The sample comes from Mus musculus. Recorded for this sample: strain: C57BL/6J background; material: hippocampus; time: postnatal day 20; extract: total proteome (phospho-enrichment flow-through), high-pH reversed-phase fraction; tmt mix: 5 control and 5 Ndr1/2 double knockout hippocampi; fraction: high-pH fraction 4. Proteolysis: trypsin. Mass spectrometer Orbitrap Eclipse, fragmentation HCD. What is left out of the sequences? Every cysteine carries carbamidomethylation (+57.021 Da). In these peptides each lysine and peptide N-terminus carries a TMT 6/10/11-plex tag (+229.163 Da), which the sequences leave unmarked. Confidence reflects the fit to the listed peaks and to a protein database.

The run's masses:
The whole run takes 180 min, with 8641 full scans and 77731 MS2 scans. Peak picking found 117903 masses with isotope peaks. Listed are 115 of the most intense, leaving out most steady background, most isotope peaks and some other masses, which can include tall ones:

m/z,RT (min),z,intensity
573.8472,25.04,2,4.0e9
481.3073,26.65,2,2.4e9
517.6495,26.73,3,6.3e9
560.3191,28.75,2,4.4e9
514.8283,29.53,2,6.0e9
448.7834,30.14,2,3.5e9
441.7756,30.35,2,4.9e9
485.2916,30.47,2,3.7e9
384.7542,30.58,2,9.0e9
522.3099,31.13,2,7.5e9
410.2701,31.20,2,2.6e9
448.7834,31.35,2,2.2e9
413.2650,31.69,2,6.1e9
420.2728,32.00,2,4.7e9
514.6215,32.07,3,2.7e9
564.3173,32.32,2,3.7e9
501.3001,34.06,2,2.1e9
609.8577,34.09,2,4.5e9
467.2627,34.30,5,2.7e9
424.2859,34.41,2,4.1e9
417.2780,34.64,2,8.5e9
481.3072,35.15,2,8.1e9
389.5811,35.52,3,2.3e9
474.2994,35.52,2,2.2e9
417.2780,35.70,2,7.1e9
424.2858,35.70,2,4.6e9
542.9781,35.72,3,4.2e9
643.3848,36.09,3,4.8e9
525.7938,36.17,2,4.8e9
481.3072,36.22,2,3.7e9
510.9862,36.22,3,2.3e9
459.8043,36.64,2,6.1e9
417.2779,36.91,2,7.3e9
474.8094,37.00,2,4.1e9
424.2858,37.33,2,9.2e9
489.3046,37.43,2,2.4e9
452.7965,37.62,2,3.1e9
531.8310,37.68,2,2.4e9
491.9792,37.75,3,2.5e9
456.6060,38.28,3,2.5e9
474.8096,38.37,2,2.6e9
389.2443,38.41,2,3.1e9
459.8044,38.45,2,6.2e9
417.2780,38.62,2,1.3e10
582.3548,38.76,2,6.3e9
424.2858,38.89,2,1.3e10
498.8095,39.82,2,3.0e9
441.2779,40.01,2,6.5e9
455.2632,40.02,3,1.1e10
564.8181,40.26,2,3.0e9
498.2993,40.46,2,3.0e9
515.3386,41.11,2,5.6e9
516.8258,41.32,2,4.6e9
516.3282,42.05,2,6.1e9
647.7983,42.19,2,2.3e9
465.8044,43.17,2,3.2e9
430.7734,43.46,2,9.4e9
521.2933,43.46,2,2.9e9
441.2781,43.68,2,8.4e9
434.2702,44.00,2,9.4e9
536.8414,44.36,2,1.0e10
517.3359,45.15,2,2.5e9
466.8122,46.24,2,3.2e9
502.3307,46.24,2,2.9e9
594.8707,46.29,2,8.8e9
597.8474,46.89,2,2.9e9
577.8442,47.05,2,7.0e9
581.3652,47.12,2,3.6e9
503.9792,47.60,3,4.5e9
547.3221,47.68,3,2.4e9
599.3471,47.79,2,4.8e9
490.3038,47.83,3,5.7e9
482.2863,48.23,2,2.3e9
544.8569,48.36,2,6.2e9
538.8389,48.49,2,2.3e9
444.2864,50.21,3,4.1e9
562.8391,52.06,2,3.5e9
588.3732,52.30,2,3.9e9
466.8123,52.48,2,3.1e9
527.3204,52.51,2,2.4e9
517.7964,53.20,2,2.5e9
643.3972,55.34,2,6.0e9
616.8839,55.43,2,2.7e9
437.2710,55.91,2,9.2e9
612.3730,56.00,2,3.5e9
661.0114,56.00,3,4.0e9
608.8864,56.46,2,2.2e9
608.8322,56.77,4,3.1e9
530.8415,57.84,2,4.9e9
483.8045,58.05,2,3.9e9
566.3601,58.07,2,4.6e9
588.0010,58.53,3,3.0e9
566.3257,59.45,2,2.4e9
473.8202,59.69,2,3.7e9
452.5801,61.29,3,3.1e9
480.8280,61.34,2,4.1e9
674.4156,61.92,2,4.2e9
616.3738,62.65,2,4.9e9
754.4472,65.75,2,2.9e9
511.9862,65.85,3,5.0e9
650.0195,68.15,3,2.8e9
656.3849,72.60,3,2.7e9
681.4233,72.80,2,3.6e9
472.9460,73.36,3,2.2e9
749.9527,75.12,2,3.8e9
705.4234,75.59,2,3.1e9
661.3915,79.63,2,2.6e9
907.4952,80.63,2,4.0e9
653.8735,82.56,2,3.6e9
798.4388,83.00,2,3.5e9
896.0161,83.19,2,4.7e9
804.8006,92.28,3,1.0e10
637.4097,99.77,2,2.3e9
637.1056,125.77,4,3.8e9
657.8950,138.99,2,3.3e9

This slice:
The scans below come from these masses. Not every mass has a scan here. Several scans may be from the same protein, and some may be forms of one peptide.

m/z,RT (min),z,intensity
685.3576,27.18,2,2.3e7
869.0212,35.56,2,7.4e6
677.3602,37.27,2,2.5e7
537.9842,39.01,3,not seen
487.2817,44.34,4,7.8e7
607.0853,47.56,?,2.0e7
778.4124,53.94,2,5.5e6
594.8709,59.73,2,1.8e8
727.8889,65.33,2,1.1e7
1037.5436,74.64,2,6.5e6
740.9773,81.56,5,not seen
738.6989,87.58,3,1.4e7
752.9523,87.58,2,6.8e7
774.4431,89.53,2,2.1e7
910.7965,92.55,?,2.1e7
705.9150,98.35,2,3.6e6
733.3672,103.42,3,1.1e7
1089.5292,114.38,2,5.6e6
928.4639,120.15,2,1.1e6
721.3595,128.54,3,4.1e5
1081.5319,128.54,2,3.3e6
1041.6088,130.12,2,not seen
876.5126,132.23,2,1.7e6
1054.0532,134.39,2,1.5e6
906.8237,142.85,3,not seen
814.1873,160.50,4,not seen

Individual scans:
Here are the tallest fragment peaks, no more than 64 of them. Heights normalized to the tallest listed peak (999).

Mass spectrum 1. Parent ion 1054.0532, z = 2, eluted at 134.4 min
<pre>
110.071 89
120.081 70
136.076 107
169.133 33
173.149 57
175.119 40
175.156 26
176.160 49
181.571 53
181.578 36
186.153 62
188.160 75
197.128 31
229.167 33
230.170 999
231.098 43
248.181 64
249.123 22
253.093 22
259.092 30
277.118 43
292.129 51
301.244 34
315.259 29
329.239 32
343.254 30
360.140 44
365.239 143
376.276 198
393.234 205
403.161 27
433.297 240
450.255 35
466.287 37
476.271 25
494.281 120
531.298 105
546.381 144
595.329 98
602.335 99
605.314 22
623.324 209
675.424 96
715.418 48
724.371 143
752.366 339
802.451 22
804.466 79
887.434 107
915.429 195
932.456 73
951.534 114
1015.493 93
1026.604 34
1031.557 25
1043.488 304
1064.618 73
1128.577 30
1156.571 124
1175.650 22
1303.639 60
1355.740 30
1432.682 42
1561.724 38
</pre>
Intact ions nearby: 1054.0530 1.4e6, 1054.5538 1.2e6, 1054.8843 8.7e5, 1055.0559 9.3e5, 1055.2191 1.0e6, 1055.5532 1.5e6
Annotated peaks: nothing assigned
First choice: no confident match

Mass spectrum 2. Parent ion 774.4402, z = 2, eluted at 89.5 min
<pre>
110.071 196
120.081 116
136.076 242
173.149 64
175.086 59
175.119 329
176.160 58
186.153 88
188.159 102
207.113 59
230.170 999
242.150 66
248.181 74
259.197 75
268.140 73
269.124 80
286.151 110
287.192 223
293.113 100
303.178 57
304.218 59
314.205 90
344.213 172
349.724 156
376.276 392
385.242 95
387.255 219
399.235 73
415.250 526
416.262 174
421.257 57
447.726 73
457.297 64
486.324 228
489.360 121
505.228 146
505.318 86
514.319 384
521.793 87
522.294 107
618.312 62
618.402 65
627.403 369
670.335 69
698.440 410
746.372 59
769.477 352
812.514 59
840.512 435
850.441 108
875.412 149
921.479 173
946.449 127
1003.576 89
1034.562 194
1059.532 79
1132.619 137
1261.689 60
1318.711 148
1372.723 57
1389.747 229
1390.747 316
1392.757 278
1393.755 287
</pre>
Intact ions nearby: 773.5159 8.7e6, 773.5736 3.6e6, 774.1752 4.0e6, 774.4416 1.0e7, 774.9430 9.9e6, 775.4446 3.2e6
Annotated peaks: [(136.076, "immonium Y"), (175.119, "y1"), (230.170, "whole tag"), (242.150, "internal-LQ"), (259.197, "a1"), (286.151, "y2-NH3"), (287.192, "b1"), (293.113, "internal-YE"), (303.178, "y2"), (387.255, "a2"), (399.235, "y3-NH3"), (415.250, "b2"), (416.262, "y3"), (486.324, "a3"), (514.319, "b3"), (627.403, "b4"), (698.440, "b5"), (769.477, "b6"), (812.514, "a7"), (840.512, "b7"), (850.441, "y7"), (921.479, "y8"), (1003.576, "b8"), (1034.562, "y9"), (1132.619, "b9"), (1261.689, "y11")]
First choice: GQVLAAAYELQR
Confidence in the match: 0.99
Protein: Spectrin beta chain (Sptbn2, Q68FG2)

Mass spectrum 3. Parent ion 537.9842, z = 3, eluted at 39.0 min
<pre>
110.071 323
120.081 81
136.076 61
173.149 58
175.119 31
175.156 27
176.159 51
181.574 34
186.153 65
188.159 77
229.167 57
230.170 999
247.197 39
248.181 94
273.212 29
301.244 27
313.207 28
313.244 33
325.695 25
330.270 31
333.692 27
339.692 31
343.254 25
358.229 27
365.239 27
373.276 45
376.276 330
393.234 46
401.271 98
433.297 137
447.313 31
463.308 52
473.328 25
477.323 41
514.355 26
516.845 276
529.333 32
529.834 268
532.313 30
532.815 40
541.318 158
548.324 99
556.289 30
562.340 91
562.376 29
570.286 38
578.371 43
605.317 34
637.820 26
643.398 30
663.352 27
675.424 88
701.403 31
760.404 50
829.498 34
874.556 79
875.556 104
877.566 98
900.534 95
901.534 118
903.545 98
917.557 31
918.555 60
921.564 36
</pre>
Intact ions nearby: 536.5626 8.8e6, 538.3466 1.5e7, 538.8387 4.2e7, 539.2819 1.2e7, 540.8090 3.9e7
Annotated peaks: nothing assigned
First choice: no peptide assigned

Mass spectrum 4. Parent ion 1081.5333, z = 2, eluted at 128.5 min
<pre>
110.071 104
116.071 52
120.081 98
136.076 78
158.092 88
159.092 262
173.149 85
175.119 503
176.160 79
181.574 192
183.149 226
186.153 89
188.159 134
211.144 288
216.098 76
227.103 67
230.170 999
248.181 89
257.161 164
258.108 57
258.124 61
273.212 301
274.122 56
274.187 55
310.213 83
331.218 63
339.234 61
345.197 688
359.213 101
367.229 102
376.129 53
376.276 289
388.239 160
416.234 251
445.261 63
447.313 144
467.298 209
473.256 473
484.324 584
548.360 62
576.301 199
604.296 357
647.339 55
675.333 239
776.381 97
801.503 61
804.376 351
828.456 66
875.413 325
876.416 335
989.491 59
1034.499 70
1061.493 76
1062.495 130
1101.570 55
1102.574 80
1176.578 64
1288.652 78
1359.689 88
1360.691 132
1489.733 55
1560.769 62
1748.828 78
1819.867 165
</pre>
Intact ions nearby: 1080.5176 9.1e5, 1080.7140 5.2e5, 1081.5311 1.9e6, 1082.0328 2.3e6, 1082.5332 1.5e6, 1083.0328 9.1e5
Annotated peaks: [(158.092, "y1-NH3"), (159.092, "immonium W"), (175.119, "y1"), (183.149, "internal-PL-CO"), (211.144, "internal-PL"), (216.098, "internal-SQ"), (227.103, "internal-EP"), (230.170, "whole tag"), (257.161, "y2-NH3"), (258.108, "internal-QE"), (258.124, "internal-AW"), (274.122, "internal-LC"), (274.187, "y2"), (310.213, "internal-PLV"), (345.197, "b1"), (376.129, "internal-CSQ"), (388.239, "a2"), (416.234, "b2"), (445.261, "a3"), (467.298, "y4-NH3"), (473.256, "b3"), (484.324, "y4"), (576.301, "a4"), (604.296, "b4"), (647.339, "a5"), (675.333, "b5"), (776.381, "a6"), (804.376, "b6"), (828.456, "y7"), (875.413, "b7"), (876.416, "b7 iso1"), (1061.493, "b8"), (1101.570, "y9")]
First choice: DAGMAEAWLCSQEPLVR
Confidence in the match: 0.99
Protein: Spectrin beta chain (Sptbn2, Q68FG2)

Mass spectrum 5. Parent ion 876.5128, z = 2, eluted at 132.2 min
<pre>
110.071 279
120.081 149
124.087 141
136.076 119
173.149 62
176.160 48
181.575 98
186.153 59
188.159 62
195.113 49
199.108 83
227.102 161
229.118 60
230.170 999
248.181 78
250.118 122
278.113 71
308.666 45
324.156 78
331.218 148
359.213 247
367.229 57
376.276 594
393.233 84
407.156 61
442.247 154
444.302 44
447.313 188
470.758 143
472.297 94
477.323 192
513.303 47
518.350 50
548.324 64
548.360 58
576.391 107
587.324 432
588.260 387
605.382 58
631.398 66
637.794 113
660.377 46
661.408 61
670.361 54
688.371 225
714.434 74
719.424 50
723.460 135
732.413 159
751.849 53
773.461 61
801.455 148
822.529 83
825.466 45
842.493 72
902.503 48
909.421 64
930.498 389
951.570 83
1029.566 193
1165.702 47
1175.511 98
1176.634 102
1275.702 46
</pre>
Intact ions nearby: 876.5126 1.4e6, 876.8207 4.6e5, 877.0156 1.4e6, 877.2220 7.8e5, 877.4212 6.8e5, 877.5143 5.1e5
Annotated peaks: [(120.081, "immonium F"), (229.118, "internal-LD"), (230.170, "whole tag"), (331.218, "a1"), (359.213, "b1"), (376.276, "y1"), (444.302, "a2"), (472.297, "b2"), (477.323, "y2"), (576.391, "y3"), (587.324, "b3"), (660.377, "a4"), (670.361, "b4-H2O"), (688.371, "b4"), (723.460, "y4"), (773.461, "a5"), (801.455, "b5"), (822.529, "y5"), (902.503, "a6"), (930.498, "b6"), (951.570, "y6"), (1029.566, "b7"), (1165.702, "y8"), (1176.634, "b8"), (1275.702, "b9")]
First choice: ELDTIEVFVTK
Confidence in the match: 0.99
Protein: Alpha/beta hydrolase domain-containing protein 17A (Abhd17a, Q99JW1)

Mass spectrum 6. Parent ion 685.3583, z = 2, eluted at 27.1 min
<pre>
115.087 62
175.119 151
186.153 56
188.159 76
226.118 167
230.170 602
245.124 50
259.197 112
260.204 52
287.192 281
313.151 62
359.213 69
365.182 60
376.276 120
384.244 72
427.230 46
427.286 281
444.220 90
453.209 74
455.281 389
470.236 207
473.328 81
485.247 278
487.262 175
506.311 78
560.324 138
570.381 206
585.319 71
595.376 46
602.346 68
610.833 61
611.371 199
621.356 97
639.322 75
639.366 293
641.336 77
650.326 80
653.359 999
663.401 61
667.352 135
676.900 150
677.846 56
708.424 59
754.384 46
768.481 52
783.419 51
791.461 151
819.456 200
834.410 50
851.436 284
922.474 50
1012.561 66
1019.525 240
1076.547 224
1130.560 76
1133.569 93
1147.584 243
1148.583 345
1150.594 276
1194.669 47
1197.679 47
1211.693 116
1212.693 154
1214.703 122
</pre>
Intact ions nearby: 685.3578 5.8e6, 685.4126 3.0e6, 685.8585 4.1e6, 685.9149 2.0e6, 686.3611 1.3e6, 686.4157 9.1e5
Annotated peaks: [(175.119, "y1"), (230.170, "whole tag"), (245.124, "y2-NH3"), (259.197, "a1"), (287.192, "b1"), (313.151, "internal-PQS"), (384.244, "b2"), (427.286, "a3"), (455.281, "b3"), (470.236, "y4-NH3"), (487.262, "y4"), (611.371, "a5"), (621.356, "b5-H2O"), (639.366, "b5"), (653.359, "prec-CH4SO 2+"), (667.352, "y6-CH4SO"), (754.384, "y7-CH4SO"), (819.456, "b7-CH4SO"), (851.436, "y8-CH4SO"), (922.474, "y9-CH4SO"), (1019.525, "y10-CH4SO")]
First choice: GPAPSPM(+15.99)PQSR
Confidence in the match: 0.99
Protein: Spectrin beta chain (Sptbn2, Q68FG2)

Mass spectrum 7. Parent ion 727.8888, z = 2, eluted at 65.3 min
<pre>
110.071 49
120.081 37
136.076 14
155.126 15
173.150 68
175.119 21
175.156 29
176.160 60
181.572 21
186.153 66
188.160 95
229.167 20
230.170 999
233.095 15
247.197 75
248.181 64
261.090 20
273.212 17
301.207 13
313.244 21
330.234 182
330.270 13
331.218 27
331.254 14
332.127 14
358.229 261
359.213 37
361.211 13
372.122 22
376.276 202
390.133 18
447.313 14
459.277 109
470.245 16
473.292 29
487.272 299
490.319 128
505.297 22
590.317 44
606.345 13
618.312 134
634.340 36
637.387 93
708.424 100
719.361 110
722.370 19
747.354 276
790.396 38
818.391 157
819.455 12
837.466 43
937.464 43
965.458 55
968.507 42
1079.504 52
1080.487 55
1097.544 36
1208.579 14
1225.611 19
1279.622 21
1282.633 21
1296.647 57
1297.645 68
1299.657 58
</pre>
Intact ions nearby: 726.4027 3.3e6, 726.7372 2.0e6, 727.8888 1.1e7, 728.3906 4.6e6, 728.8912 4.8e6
Annotated peaks: [(120.081, "immonium F"), (230.170, "whole tag"), (233.095, "internal-EM-CO"), (261.090, "internal-EM"), (330.234, "a1"), (332.127, "internal-MEA"), (358.229, "b1"), (372.122, "internal-EME-H2O"), (376.276, "y1"), (390.133, "internal-EME"), (459.277, "a2"), (470.245, "b2-NH3"), (473.292, "y2-NH3"), (487.272, "b2"), (490.319, "y2"), (590.317, "a3"), (618.312, "b3"), (637.387, "y3"), (708.424, "y4"), (719.361, "a4"), (747.354, "b4"), (790.396, "a5"), (818.391, "b5"), (819.455, "y5-H2O"), (837.466, "y5"), (937.464, "a6"), (965.458, "b6"), (968.507, "y6"), (1079.504, "b7"), (1097.544, "y7")]
First choice: QEMEAFNK
Confidence in the match: 0.99
Protein: Spectrin beta chain (Sptbn2, Q68FG2)

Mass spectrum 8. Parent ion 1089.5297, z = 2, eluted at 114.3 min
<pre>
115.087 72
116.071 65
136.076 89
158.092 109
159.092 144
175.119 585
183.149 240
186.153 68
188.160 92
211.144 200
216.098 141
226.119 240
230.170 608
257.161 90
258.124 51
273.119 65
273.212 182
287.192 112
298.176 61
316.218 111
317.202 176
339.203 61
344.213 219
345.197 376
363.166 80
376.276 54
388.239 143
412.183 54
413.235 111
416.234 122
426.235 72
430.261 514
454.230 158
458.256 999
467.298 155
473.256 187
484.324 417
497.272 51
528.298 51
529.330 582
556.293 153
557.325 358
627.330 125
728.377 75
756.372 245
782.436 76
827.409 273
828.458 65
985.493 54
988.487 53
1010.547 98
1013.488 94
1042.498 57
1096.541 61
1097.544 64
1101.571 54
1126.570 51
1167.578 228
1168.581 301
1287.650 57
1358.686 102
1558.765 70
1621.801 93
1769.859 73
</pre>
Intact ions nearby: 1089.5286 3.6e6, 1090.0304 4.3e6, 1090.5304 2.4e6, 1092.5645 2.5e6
Against scan 4, the neutral mass is about 15.99 Da heavier. The peaks in common include that scan's b1, b2, b3, y1, y4, y7 and y9.
Annotated peaks: [(158.092, "y1-NH3"), (159.092, "immonium W"), (175.119, "y1"), (230.170, "whole tag"), (257.161, "y2-NH3"), (317.202, "a1"), (345.197, "b1"), (388.239, "a2"), (416.234, "b2"), (467.298, "y4-NH3"), (473.256, "b3"), (484.324, "y4"), (556.293, "b4-CH4SO"), (627.330, "b5-CH4SO"), (756.372, "b6-CH4SO"), (827.409, "b7-CH4SO"), (828.458, "y7"), (988.487, "y8"), (1013.488, "b8-CH4SO"), (1101.571, "y9"), (1126.570, "b9-CH4SO"), (1287.650, "y10"), (1358.686, "y11"), (1558.765, "y13"), (1769.859, "y16-CH4SO")]
First choice: DAGM(+15.99)AEAWLCSQEPLVR
Confidence in the match: 0.99
Protein: Spectrin beta chain (Sptbn2, Q68FG2)
Further peaks fit a co-eluting peptide: GGNVPQLDAPISQFYADR, charge 2, m/z 1089.06; its peaks: b2 344.213, b3 458.256, b4 557.325, b6 782.436, b8 1010.547, y9 1096.541, y10 1167.578

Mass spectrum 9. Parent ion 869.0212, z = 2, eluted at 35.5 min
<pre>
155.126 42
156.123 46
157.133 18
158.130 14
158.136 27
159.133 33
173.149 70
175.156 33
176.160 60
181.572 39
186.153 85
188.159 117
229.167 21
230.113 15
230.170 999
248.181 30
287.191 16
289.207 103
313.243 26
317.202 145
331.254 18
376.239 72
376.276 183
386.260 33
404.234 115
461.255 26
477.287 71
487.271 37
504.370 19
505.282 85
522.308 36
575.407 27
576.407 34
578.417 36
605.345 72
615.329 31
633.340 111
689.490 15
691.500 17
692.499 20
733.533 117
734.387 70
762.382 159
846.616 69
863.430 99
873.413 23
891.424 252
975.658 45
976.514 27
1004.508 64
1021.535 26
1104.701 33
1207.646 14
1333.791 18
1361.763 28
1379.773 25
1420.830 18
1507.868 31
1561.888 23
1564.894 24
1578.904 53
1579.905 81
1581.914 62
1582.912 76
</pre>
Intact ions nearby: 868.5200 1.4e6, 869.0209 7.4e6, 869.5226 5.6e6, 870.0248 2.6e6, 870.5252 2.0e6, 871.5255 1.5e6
Annotated peaks: [(230.113, "internal-TQ"), (230.170, "whole tag"), (289.207, "a1"), (317.202, "b1"), (376.239, "a2"), (376.276, "y1"), (404.234, "b2"), (477.287, "a3"), (487.271, "b3-H2O"), (505.282, "b3"), (605.345, "a4"), (615.329, "b4-H2O"), (633.340, "b4"), (733.533, "y2"), (734.387, "a5"), (762.382, "b5"), (846.616, "y3"), (863.430, "a6"), (873.413, "b6-H2O"), (891.424, "b6"), (975.658, "y4"), (976.514, "a7"), (1004.508, "b7"), (1104.701, "y5"), (1361.763, "b8"), (1420.830, "y8")]
First choice: SSTQEEIKK
Confidence in the match: 0.99
Protein: Cofilin-2 (Cfl2, P45591)

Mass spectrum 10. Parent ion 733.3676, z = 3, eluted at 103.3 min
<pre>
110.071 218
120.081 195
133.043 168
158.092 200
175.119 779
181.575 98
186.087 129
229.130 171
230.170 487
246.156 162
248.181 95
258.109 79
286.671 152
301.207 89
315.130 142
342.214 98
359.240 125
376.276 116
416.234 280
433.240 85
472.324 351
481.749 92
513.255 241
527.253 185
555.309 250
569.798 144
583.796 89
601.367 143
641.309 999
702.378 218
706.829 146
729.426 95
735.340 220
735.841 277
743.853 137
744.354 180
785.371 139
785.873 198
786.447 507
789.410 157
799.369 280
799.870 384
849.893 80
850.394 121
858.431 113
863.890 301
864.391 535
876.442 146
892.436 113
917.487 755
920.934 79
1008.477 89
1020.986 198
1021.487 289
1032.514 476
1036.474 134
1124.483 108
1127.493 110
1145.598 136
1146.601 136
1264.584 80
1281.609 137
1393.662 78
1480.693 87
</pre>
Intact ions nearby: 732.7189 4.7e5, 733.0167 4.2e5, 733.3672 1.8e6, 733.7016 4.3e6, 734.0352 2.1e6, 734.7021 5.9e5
Annotated peaks: [(120.081, "immonium F"), (133.043, "immonium C(cam)"), (158.092, "y1-NH3"), (175.119, "y1"), (186.087, "internal-GQ"), (229.130, "y2-NH3"), (230.170, "whole tag"), (246.156, "y2"), (258.109, "internal-QE"), (286.671, "b3 2+"), (301.207, "b1"), (315.130, "internal-GQE"), (342.214, "y3-NH3"), (359.240, "y3"), (416.234, "b2"), (472.324, "y4"), (527.253, "b7 2+"), (555.309, "b3-NH3"), (583.796, "b8 2+"), (601.367, "y5"), (641.309, "b9 2+"), (702.378, "b4-NH3"), (706.829, "b10 2+"), (729.426, "y6"), (735.340, "b11 2+"), (735.841, "b11 2+ iso1"), (786.447, "y7"), (789.410, "b5-NH3"), (799.369, "b12 2+"), (799.870, "b12 2+ iso1"), (863.890, "b13 2+"), (864.391, "b13 2+ iso1"), (876.442, "b6-NH3"), (917.487, "y8"), (1032.514, "y9"), (1036.474, "b7-NH3"), (1145.598, "y10"), (1146.601, "y10 iso1"), (1264.584, "b9-NH3"), (1281.609, "b9")]
First choice: ADRFSSCIDMGQELLAR
Confidence in the match: 0.99
Protein: Spectrin beta chain (Sptbn2, Q68FG2)

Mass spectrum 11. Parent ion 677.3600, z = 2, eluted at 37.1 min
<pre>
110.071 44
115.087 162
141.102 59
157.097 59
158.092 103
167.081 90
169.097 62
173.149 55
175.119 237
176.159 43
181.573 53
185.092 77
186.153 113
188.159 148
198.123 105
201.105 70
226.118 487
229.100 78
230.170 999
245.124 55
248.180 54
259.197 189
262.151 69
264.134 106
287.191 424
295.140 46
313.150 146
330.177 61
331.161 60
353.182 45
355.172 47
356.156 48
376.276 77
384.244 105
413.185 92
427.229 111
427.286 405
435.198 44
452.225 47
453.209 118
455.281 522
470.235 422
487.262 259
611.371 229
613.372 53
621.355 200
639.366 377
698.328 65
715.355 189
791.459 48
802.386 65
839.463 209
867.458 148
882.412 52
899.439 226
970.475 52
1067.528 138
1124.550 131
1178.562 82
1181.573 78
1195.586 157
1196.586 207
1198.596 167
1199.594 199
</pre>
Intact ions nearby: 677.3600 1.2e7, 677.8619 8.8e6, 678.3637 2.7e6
Compared with scan 6, the neutral mass is about 16.00 Da lighter. Shared peaks include that scan's b1, b2, b3, b5, y1 and y4.
Annotated peaks: [(141.102, "internal-PA-CO"), (157.097, "internal-PS-CO"), (158.092, "y1-NH3"), (167.081, "internal-PS-H2O"), (169.097, "internal-PA"), (175.119, "y1"), (185.092, "internal-PS"), (198.123, "internal-PQ-CO"), (201.105, "internal-PM-CO"), (226.118, "internal-PQ"), (229.100, "internal-PM"), (230.170, "whole tag"), (245.124, "y2-NH3"), (259.197, "a1"), (262.151, "y2"), (287.191, "b1"), (295.140, "internal-PQS-H2O"), (313.150, "internal-PQS"), (353.182, "internal-PAPS"), (384.244, "b2"), (413.185, "internal-PSPM"), (427.286, "a3"), (455.281, "b3"), (470.235, "y4-NH3"), (487.262, "y4"), (611.371, "a5"), (621.355, "b5-H2O"), (639.366, "b5"), (698.328, "y6-NH3"), (715.355, "y6"), (802.386, "y7"), (839.463, "a7"), (867.458, "b7"), (882.412, "y8-NH3"), (899.439, "y8"), (970.475, "y9"), (1067.528, "y10")]
First choice: GPAPSPMPQSR
Confidence in the match: 0.99
Protein: Spectrin beta chain (Sptbn2, Q68FG2)

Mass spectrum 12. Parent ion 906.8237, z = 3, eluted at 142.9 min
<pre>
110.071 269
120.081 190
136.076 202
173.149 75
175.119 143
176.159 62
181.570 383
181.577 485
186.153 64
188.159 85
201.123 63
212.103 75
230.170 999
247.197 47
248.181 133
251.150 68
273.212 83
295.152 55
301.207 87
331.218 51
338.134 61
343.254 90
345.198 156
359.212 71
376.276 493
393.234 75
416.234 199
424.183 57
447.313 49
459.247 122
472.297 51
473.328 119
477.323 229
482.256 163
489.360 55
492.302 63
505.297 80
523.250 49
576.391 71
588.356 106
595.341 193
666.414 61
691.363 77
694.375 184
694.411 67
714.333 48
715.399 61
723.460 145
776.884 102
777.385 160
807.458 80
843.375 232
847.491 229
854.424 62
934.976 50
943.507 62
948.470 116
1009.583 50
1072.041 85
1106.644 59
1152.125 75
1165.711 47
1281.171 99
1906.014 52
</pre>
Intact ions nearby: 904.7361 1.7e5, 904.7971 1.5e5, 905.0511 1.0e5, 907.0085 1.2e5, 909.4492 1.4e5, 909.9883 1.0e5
Annotated peaks: [(120.081, "immonium F"), (136.076, "immonium Y"), (230.170, "whole tag"), (273.212, "a1"), (301.207, "b1"), (376.276, "y1"), (416.234, "b2"), (477.323, "y2"), (576.391, "y3"), (691.363, "b4"), (723.460, "y4"), (776.884, "b11 2+"), (777.385, "b11 2+ iso1"), (854.424, "b5"), (948.470, "b14 2+"), (1165.711, "y8")]
First choice: ADFQYGQRELDTIEVFVTK at M+1
Confidence in the match: 0.99
Protein: Alpha/beta hydrolase domain-containing protein 17A (Abhd17a, Q99JW1)

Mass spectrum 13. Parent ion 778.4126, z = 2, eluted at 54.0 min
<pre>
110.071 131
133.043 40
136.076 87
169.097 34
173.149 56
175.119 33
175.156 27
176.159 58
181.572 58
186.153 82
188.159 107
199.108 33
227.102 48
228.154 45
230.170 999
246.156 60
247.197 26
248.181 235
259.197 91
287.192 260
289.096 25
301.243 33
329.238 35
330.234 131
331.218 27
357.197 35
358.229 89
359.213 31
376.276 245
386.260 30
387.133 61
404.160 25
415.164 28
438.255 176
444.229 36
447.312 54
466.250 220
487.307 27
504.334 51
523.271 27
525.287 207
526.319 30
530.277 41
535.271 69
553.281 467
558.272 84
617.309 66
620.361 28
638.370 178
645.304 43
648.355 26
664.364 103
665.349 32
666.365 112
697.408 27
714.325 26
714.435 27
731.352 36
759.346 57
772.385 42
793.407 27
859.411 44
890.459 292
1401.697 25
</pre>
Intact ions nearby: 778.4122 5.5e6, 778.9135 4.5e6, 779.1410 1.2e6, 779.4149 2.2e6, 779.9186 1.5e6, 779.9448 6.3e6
Annotated peaks: [(136.076, "immonium Y"), (230.170, "whole tag"), (259.197, "a1"), (287.192, "b1"), (330.234, "a2"), (358.229, "b2"), (376.276, "y1"), (447.312, "y2"), (526.319, "b4"), (697.408, "y4"), (772.385, "b6"), (859.411, "b7")]
First choice: GAPAMDSSYAK
Confidence in the match: 0.99
Protein: Myocardin-related transcription factor A (Mrtfa, Q8K4J6)

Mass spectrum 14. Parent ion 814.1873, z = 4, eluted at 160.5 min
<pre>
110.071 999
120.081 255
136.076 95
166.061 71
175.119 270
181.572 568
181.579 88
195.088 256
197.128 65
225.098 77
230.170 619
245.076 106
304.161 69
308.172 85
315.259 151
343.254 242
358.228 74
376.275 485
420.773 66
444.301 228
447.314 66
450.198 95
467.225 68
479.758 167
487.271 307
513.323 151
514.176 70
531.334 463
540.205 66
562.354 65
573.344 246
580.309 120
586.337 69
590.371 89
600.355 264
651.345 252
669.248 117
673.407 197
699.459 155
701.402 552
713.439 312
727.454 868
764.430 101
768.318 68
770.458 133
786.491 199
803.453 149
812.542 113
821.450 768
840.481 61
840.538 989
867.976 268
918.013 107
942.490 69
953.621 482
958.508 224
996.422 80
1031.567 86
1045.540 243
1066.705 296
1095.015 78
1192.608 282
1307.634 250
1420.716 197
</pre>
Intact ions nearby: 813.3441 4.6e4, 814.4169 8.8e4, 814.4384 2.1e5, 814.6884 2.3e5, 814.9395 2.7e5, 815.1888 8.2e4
Annotated peaks: [(110.071, "immonium H"), (120.081, "immonium F"), (136.076, "immonium Y"), (175.119, "y1"), (195.088, "internal-HG"), (197.128, "internal-PV"), (225.098, "internal-SH"), (230.170, "whole tag"), (245.076, "internal-ED"), (304.161, "y2"), (308.172, "internal-IHG"), (315.259, "a1"), (343.254, "b1"), (444.301, "b2"), (450.198, "y3-NH3"), (467.225, "y3"), (479.758, "y8 2+"), (513.323, "b3-H2O"), (531.334, "b3"), (580.309, "y4"), (651.345, "y5"), (699.459, "a5"), (727.454, "b5"), (764.430, "y6"), (803.453, "b13 2+"), (812.542, "a6"), (821.450, "y7"), (840.538, "b6"), (867.976, "b14 2+"), (953.621, "b7"), (958.508, "y8"), (1031.567, "b17 2+"), (1045.540, "y9"), (1066.705, "b8"), (1192.608, "y10"), (1307.634, "y11"), (1420.716, "y12")]
First choice: ITSPVLIIHGTEDEVIDFSHGLALYER
Confidence in the match: 0.99
Protein: Alpha/beta hydrolase domain-containing protein 17A (Abhd17a, Q99JW1)

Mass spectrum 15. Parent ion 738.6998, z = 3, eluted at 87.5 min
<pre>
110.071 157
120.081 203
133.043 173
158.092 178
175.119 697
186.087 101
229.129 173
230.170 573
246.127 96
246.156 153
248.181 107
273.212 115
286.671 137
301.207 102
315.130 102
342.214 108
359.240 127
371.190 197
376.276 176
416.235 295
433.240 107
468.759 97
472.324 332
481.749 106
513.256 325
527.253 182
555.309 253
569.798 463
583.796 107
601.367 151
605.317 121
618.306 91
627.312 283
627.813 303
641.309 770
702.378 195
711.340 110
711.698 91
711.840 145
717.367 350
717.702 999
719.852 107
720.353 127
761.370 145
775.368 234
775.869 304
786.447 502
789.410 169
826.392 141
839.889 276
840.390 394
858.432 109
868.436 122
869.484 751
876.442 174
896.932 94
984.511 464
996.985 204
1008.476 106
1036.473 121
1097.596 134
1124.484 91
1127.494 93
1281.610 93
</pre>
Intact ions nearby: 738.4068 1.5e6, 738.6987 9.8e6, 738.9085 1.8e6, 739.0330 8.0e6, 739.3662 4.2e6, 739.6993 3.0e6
Against scan 10, this peptide measures about 16.00 Da heavier. Recurring here: scan 10's b9, b9 2+, y1, y2, y3, y4, y5 and y7.
Annotated peaks: [(120.081, "immonium F"), (133.043, "immonium C(cam)"), (158.092, "y1-NH3"), (175.119, "y1"), (229.129, "y2-NH3"), (230.170, "whole tag"), (246.156, "y2"), (273.212, "a1"), (286.671, "b3 2+"), (301.207, "b1"), (315.130, "internal-GQE"), (342.214, "y3-NH3"), (359.240, "y3"), (371.190, "internal-QEL"), (416.235, "b2"), (472.324, "y4"), (527.253, "b7 2+"), (555.309, "b3-NH3"), (583.796, "b8 2+"), (601.367, "y5"), (641.309, "b9 2+"), (702.378, "b4-NH3"), (717.367, "prec-CH4SO 3+"), (786.447, "y7"), (789.410, "b5-NH3"), (869.484, "y8-CH4SO"), (876.442, "b6-NH3"), (984.511, "y9-CH4SO"), (1036.473, "b7-NH3"), (1097.596, "y10-CH4SO"), (1281.610, "b9")]
First choice: ADRFSSCIDM(+15.99)GQELLAR
Confidence in the match: 0.99
Protein: Spectrin beta chain (Sptbn2, Q68FG2)

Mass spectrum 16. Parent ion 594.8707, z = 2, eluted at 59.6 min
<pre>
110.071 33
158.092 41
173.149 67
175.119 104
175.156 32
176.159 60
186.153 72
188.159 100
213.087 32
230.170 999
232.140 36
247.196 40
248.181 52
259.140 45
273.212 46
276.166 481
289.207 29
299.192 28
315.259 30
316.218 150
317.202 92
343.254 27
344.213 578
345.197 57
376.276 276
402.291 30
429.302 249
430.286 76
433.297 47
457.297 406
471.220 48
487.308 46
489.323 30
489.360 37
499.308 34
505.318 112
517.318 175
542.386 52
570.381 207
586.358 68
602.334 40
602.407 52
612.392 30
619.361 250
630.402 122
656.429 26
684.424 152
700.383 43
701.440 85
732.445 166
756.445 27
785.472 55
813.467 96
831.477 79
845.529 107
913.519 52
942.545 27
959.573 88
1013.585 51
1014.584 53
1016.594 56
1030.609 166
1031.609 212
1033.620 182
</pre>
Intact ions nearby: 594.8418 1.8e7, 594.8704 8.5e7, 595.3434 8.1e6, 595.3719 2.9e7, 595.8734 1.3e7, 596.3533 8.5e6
Annotated peaks: [(230.170, "whole tag"), (315.259, "a1"), (343.254, "b1"), (376.276, "y1"), (433.297, "y2"), (586.358, "prec-NH3 2+"), (756.445, "b5"), (785.472, "a6"), (813.467, "b6")]
First choice: LGLQDGK
Confidence in the match: 0.40
Alternative assignments: something unlisted, probability 0.60
Protein: Spectrin beta chain (Sptbn2, Q68FG2), if the peptide is right

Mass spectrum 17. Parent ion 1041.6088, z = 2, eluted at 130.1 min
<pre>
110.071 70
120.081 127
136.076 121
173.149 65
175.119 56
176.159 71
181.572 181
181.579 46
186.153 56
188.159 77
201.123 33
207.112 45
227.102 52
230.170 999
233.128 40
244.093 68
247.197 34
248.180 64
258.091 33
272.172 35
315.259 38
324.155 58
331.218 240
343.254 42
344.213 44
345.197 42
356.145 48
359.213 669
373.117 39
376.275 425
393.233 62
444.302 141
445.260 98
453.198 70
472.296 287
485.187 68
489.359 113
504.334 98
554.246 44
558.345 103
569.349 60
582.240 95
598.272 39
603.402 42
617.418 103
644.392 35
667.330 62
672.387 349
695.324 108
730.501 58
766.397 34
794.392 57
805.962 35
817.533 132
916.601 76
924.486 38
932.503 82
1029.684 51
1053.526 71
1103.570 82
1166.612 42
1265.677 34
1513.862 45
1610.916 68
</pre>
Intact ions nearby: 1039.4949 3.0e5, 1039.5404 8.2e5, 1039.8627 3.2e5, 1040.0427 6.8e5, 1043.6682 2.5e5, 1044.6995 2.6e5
Annotated peaks: [(201.123, "internal-SL"), (227.102, "internal-PE"), (230.170, "whole tag"), (324.155, "internal-PPE"), (331.218, "a1"), (356.145, "internal-PEE"), (359.213, "b1"), (376.275, "y1"), (444.302, "a2"), (453.198, "internal-PPEE"), (472.296, "b2"), (485.187, "internal-PEEE"), (489.359, "y2"), (569.349, "b3"), (582.240, "internal-PPEEE"), (598.272, "internal-PEEEL"), (617.418, "y3"), (644.392, "y9 2+"), (695.324, "internal-PPEEEL"), (730.501, "y4"), (805.962, "y12 2+"), (817.533, "y5"), (916.601, "y6"), (924.486, "b6"), (1029.684, "y7"), (1053.526, "b7"), (1166.612, "b8"), (1265.677, "b9"), (1513.862, "y11"), (1610.916, "y12")]
First choice: ELPPEEELVSLQLK
Confidence in the match: 0.99
Protein: Neuroligin-2 (Nlgn2, Q69ZK9)

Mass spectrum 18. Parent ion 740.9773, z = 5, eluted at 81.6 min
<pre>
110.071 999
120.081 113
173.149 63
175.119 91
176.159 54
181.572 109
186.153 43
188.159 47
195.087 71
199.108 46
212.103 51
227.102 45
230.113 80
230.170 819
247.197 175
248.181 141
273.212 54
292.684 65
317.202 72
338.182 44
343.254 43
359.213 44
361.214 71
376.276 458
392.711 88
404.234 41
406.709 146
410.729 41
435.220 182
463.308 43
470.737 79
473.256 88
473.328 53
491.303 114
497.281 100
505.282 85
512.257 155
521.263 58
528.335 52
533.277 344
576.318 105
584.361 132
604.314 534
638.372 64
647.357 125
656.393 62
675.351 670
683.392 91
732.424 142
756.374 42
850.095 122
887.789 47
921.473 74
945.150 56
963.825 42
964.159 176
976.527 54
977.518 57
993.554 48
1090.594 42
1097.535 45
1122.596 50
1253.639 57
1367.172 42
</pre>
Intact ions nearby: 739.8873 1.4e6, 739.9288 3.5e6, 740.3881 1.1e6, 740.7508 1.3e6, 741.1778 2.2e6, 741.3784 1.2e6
Annotated peaks: [(110.071, "immonium H"), (195.087, "internal-HG"), (199.108, "internal-PT"), (212.103, "internal-GAT-H2O"), (227.102, "internal-PE"), (230.113, "internal-GAT"), (230.170, "whole tag"), (317.202, "b1"), (376.276, "y1"), (404.234, "b2"), (406.709, "b6 2+"), (435.220, "b7 2+"), (470.737, "b8 2+"), (497.281, "y6 2+"), (505.282, "a3"), (512.257, "b9-H2O 2+"), (521.263, "b9 2+"), (533.277, "b3"), (576.318, "a4"), (604.314, "b4"), (647.357, "a5"), (675.351, "b5"), (963.825, "y24 3+"), (976.527, "y6-NH3"), (993.554, "y6"), (1122.596, "y7"), (1253.639, "y8")]
First choice: SSEAAHGATLPTRGPELSAQEQMEGMLCRK
Confidence in the match: 0.90
Protein: Spectrin beta chain (Sptbn2, Q68FG2)

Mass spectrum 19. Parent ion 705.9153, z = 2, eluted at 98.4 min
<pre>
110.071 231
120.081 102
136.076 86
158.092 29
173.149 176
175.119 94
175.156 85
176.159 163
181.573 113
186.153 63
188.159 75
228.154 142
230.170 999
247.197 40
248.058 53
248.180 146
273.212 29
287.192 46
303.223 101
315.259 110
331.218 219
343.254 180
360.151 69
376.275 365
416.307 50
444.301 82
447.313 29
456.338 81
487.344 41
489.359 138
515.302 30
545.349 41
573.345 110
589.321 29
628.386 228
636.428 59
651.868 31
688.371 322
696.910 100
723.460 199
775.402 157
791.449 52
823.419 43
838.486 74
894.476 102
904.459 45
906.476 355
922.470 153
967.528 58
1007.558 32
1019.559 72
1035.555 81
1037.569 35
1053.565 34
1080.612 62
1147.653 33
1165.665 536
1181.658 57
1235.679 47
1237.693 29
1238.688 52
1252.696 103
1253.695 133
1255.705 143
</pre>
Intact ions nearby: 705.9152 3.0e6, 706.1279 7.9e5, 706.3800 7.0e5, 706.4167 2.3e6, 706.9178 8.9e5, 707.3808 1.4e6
Annotated peaks: [(120.081, "immonium F"), (230.170, "whole tag"), (303.223, "a1"), (331.218, "b1"), (376.275, "y1"), (416.307, "a2"), (444.301, "b2"), (489.359, "y2"), (545.349, "a3"), (573.345, "b3"), (636.428, "y3"), (688.371, "b4"), (696.910, "prec-H2O 2+"), (723.460, "y4"), (775.402, "b5"), (838.486, "y5"), (894.476, "a6"), (904.459, "b6-H2O"), (922.470, "b6"), (967.528, "y6"), (1007.558, "a7"), (1035.555, "b7"), (1080.612, "y7")]
First choice: TLEDSFLK
Confidence in the match: 0.99
Protein: Zinc fingers and homeoboxes protein 2 (Zhx2, Q8C0C0)

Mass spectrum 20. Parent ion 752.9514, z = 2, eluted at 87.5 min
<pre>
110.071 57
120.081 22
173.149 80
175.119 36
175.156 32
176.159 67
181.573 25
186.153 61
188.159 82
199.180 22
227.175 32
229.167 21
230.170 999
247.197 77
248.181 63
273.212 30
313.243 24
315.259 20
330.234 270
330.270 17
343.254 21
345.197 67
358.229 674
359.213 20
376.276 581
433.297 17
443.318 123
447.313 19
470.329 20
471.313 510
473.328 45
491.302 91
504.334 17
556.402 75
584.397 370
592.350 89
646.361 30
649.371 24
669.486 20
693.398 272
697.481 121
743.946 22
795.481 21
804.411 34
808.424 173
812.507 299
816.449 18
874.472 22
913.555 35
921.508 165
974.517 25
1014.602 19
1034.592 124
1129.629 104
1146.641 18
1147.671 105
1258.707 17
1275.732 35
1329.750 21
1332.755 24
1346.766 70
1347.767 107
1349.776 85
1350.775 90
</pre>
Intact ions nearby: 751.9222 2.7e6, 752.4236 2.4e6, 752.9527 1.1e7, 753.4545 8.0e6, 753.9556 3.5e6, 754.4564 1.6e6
Annotated peaks: [(199.180, "internal-LL-CO"), (227.175, "internal-LL"), (230.170, "whole tag"), (330.234, "a1"), (358.229, "b1"), (376.276, "y1"), (443.318, "a2"), (471.313, "b2"), (491.302, "y2"), (556.402, "a3"), (584.397, "b3"), (592.350, "y3"), (669.486, "a4"), (693.398, "y4"), (697.481, "b4"), (743.946, "prec-H2O 2+"), (795.481, "b5-NH3"), (808.424, "y5"), (812.507, "b5"), (913.555, "b6"), (921.508, "y6"), (1014.602, "b7"), (1034.592, "y7"), (1129.629, "b8"), (1147.671, "y8")]
First choice: QLLLDTTDK
Confidence in the match: 0.99
Protein: Spectrin beta chain (Sptbn2, Q68FG2)

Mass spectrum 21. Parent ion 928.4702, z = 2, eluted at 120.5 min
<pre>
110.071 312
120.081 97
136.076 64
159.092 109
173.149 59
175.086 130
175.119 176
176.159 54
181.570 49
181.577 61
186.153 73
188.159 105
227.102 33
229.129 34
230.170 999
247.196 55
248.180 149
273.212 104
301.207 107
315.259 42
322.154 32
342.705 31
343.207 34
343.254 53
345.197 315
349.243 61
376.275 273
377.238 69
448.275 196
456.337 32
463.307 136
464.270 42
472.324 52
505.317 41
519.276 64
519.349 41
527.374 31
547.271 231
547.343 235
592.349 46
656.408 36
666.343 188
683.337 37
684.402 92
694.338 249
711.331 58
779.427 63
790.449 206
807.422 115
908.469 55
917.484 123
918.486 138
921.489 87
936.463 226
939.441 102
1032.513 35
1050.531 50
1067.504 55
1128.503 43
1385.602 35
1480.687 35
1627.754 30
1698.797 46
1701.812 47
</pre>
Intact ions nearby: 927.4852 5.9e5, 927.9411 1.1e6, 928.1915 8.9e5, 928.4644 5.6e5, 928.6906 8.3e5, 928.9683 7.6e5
Relative to scan 10, this peptide measures about 342.16 Da lighter. The peaks in common include that scan's y1, y4, y8 and y9. Shifted by that mass: scan 10's b9 to 939.441 (b6 here).
Annotated peaks: [(120.081, "immonium F"), (175.119, "y1"), (229.129, "y2-NH3"), (230.170, "whole tag"), (349.243, "a1"), (377.238, "b1"), (464.270, "b2"), (472.324, "y4"), (683.337, "a4"), (711.331, "b4"), (917.484, "y8"), (918.486, "y8 iso1"), (939.441, "b6"), (1032.513, "y9")]
First choice: FSSCIDMGQELLAR
Confidence in the match: 0.80
Alternative assignments: something unlisted, probability 0.20
Protein: Spectrin beta chain (Sptbn2, Q68FG2), if the peptide is right

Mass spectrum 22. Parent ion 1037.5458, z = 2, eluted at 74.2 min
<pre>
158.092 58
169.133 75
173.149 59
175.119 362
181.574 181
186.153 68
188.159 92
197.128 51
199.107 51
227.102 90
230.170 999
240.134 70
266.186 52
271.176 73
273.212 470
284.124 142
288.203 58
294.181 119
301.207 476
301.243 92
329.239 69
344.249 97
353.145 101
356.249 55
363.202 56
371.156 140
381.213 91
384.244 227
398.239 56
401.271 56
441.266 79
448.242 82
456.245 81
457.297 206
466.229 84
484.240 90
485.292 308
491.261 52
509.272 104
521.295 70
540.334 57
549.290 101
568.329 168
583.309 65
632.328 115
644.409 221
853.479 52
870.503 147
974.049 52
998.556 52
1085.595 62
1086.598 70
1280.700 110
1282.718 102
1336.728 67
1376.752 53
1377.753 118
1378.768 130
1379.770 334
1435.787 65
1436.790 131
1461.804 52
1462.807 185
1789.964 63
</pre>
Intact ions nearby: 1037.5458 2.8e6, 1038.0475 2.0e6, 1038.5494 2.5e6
Annotated peaks: [(158.092, "y1-NH3"), (175.119, "y1"), (230.170, "whole tag"), (271.176, "y2-NH3"), (273.212, "a1"), (284.124, "internal-PEG"), (288.203, "y2"), (294.181, "internal-PPV"), (301.207, "b1"), (371.156, "internal-PEGS"), (381.213, "internal-PPVS"), (384.244, "b2-CH4SO"), (448.242, "b2"), (484.240, "internal-PEGSI"), (485.292, "b3-CH4SO"), (509.272, "internal-PPVSQ"), (521.295, "a3"), (549.290, "b3"), (583.309, "internal-PEGSIV"), (632.328, "b4-CH4SO"), (644.409, "y6"), (853.479, "y8-NH3"), (870.503, "y8"), (998.556, "y9"), (1085.595, "y10"), (1086.598, "y10 iso1"), (1378.768, "y13"), (1461.804, "y14-CH4SO")]
First choice: AM(+15.99)TM(+15.99)PPVSQPEGSIVLR
Confidence in the match: 0.99
Protein: Spectrin beta chain (Sptbn2, Q68FG2)

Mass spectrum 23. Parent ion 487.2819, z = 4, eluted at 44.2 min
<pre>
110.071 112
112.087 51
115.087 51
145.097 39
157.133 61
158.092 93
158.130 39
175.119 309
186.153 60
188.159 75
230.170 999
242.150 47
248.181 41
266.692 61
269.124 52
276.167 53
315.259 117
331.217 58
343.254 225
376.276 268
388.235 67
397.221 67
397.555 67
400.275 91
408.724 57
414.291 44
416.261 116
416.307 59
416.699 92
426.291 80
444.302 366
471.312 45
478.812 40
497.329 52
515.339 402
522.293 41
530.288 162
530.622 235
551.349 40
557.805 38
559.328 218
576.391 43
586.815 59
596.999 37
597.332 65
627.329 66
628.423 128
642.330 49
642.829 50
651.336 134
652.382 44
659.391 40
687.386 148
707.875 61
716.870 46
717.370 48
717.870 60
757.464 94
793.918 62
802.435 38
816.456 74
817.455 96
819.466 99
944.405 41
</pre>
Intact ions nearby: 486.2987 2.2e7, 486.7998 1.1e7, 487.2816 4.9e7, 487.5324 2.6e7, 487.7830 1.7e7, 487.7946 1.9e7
Annotated peaks: [(112.087, "immonium R-NH3"), (230.170, "whole tag"), (266.692, "y2 2+"), (315.259, "a1"), (331.217, "y3 2+"), (343.254, "b1"), (376.276, "y1"), (388.235, "y4 2+"), (397.221, "y7 3+"), (397.555, "y7 3+ iso1"), (416.307, "a2"), (426.291, "b2-H2O"), (444.302, "b2"), (497.329, "b3-H2O"), (515.339, "b3"), (522.293, "y6-NH3 2+"), (586.815, "y7-NH3 2+"), (628.423, "b4"), (651.336, "y8-NH3 2+"), (707.875, "b10 2+"), (757.464, "b5"), (793.918, "y11-NH3 2+"), (802.435, "y11 2+")]
First choice: LTALEERENERK
Confidence in the match: 0.99
Protein: Spectrin beta chain (Sptbn2, Q68FG2)

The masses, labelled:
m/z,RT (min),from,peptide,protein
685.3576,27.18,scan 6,GPAPSPM(+15.99)PQSR,Sptbn2
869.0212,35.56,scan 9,SSTQEEIKK,Cfl2
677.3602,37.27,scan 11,GPAPSPMPQSR,Sptbn2
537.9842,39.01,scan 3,unassigned,-
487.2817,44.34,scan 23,LTALEERENERK,Sptbn2
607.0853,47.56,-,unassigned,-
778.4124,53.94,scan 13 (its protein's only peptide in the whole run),GAPAMDSSYAK,Mrtfa (rests on one peptide)
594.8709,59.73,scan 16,LGLQDGK (only a guess),"Sptbn2, if the peptide is right"
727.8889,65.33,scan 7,QEMEAFNK,Sptbn2
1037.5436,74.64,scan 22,AM(+15.99)TM(+15.99)PPVSQPEGSIVLR,Sptbn2
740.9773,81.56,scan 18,SSEAAHGATLPTRGPELSAQEQMEGMLCRK,Sptbn2
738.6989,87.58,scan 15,ADRFSSCIDM(+15.99)GQELLAR,Sptbn2
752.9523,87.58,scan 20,QLLLDTTDK,Sptbn2
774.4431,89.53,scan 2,GQVLAAAYELQR,Sptbn2
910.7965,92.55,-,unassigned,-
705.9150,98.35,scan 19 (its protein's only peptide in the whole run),TLEDSFLK,Zhx2 (rests on one peptide)
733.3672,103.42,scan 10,ADRFSSCIDMGQELLAR,Sptbn2
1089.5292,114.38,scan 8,DAGM(+15.99)AEAWLCSQEPLVR,Sptbn2
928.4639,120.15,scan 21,FSSCIDMGQELLAR (uncertain),"Sptbn2, if the peptide is right"
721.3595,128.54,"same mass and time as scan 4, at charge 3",DAGMAEAWLCSQEPLVR,Sptbn2
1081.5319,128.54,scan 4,DAGMAEAWLCSQEPLVR,Sptbn2
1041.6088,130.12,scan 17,ELPPEEELVSLQLK,Nlgn2
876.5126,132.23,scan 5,ELDTIEVFVTK,Abhd17a
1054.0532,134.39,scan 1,unassigned,-
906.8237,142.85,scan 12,ADFQYGQRELDTIEVFVTK at M+1,Abhd17a
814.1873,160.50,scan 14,ITSPVLIIHGTEDEVIDFSHGLALYER,Abhd17a

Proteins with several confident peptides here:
- Scans 2, 4, 6, 7, 8, 10, 11, 15, 18, 20, 22 and 23: 9 peptides of Spectrin beta chain (Sptbn2, Q68FG2). These scans cover residues 1794-1805, 1901-1909, 1960-1976, 2021-2037, 2075-2086, 2188-2236 and 2352-2368 of its 2388 residues. Scans 16 and 21 may belong here too.
- Scans 5, 12 and 14: 3 peptides of Alpha/beta hydrolase domain-containing protein 17A (Abhd17a, Q99JW1). These scans cover residues 74-92 and 243-269 of its 310 residues.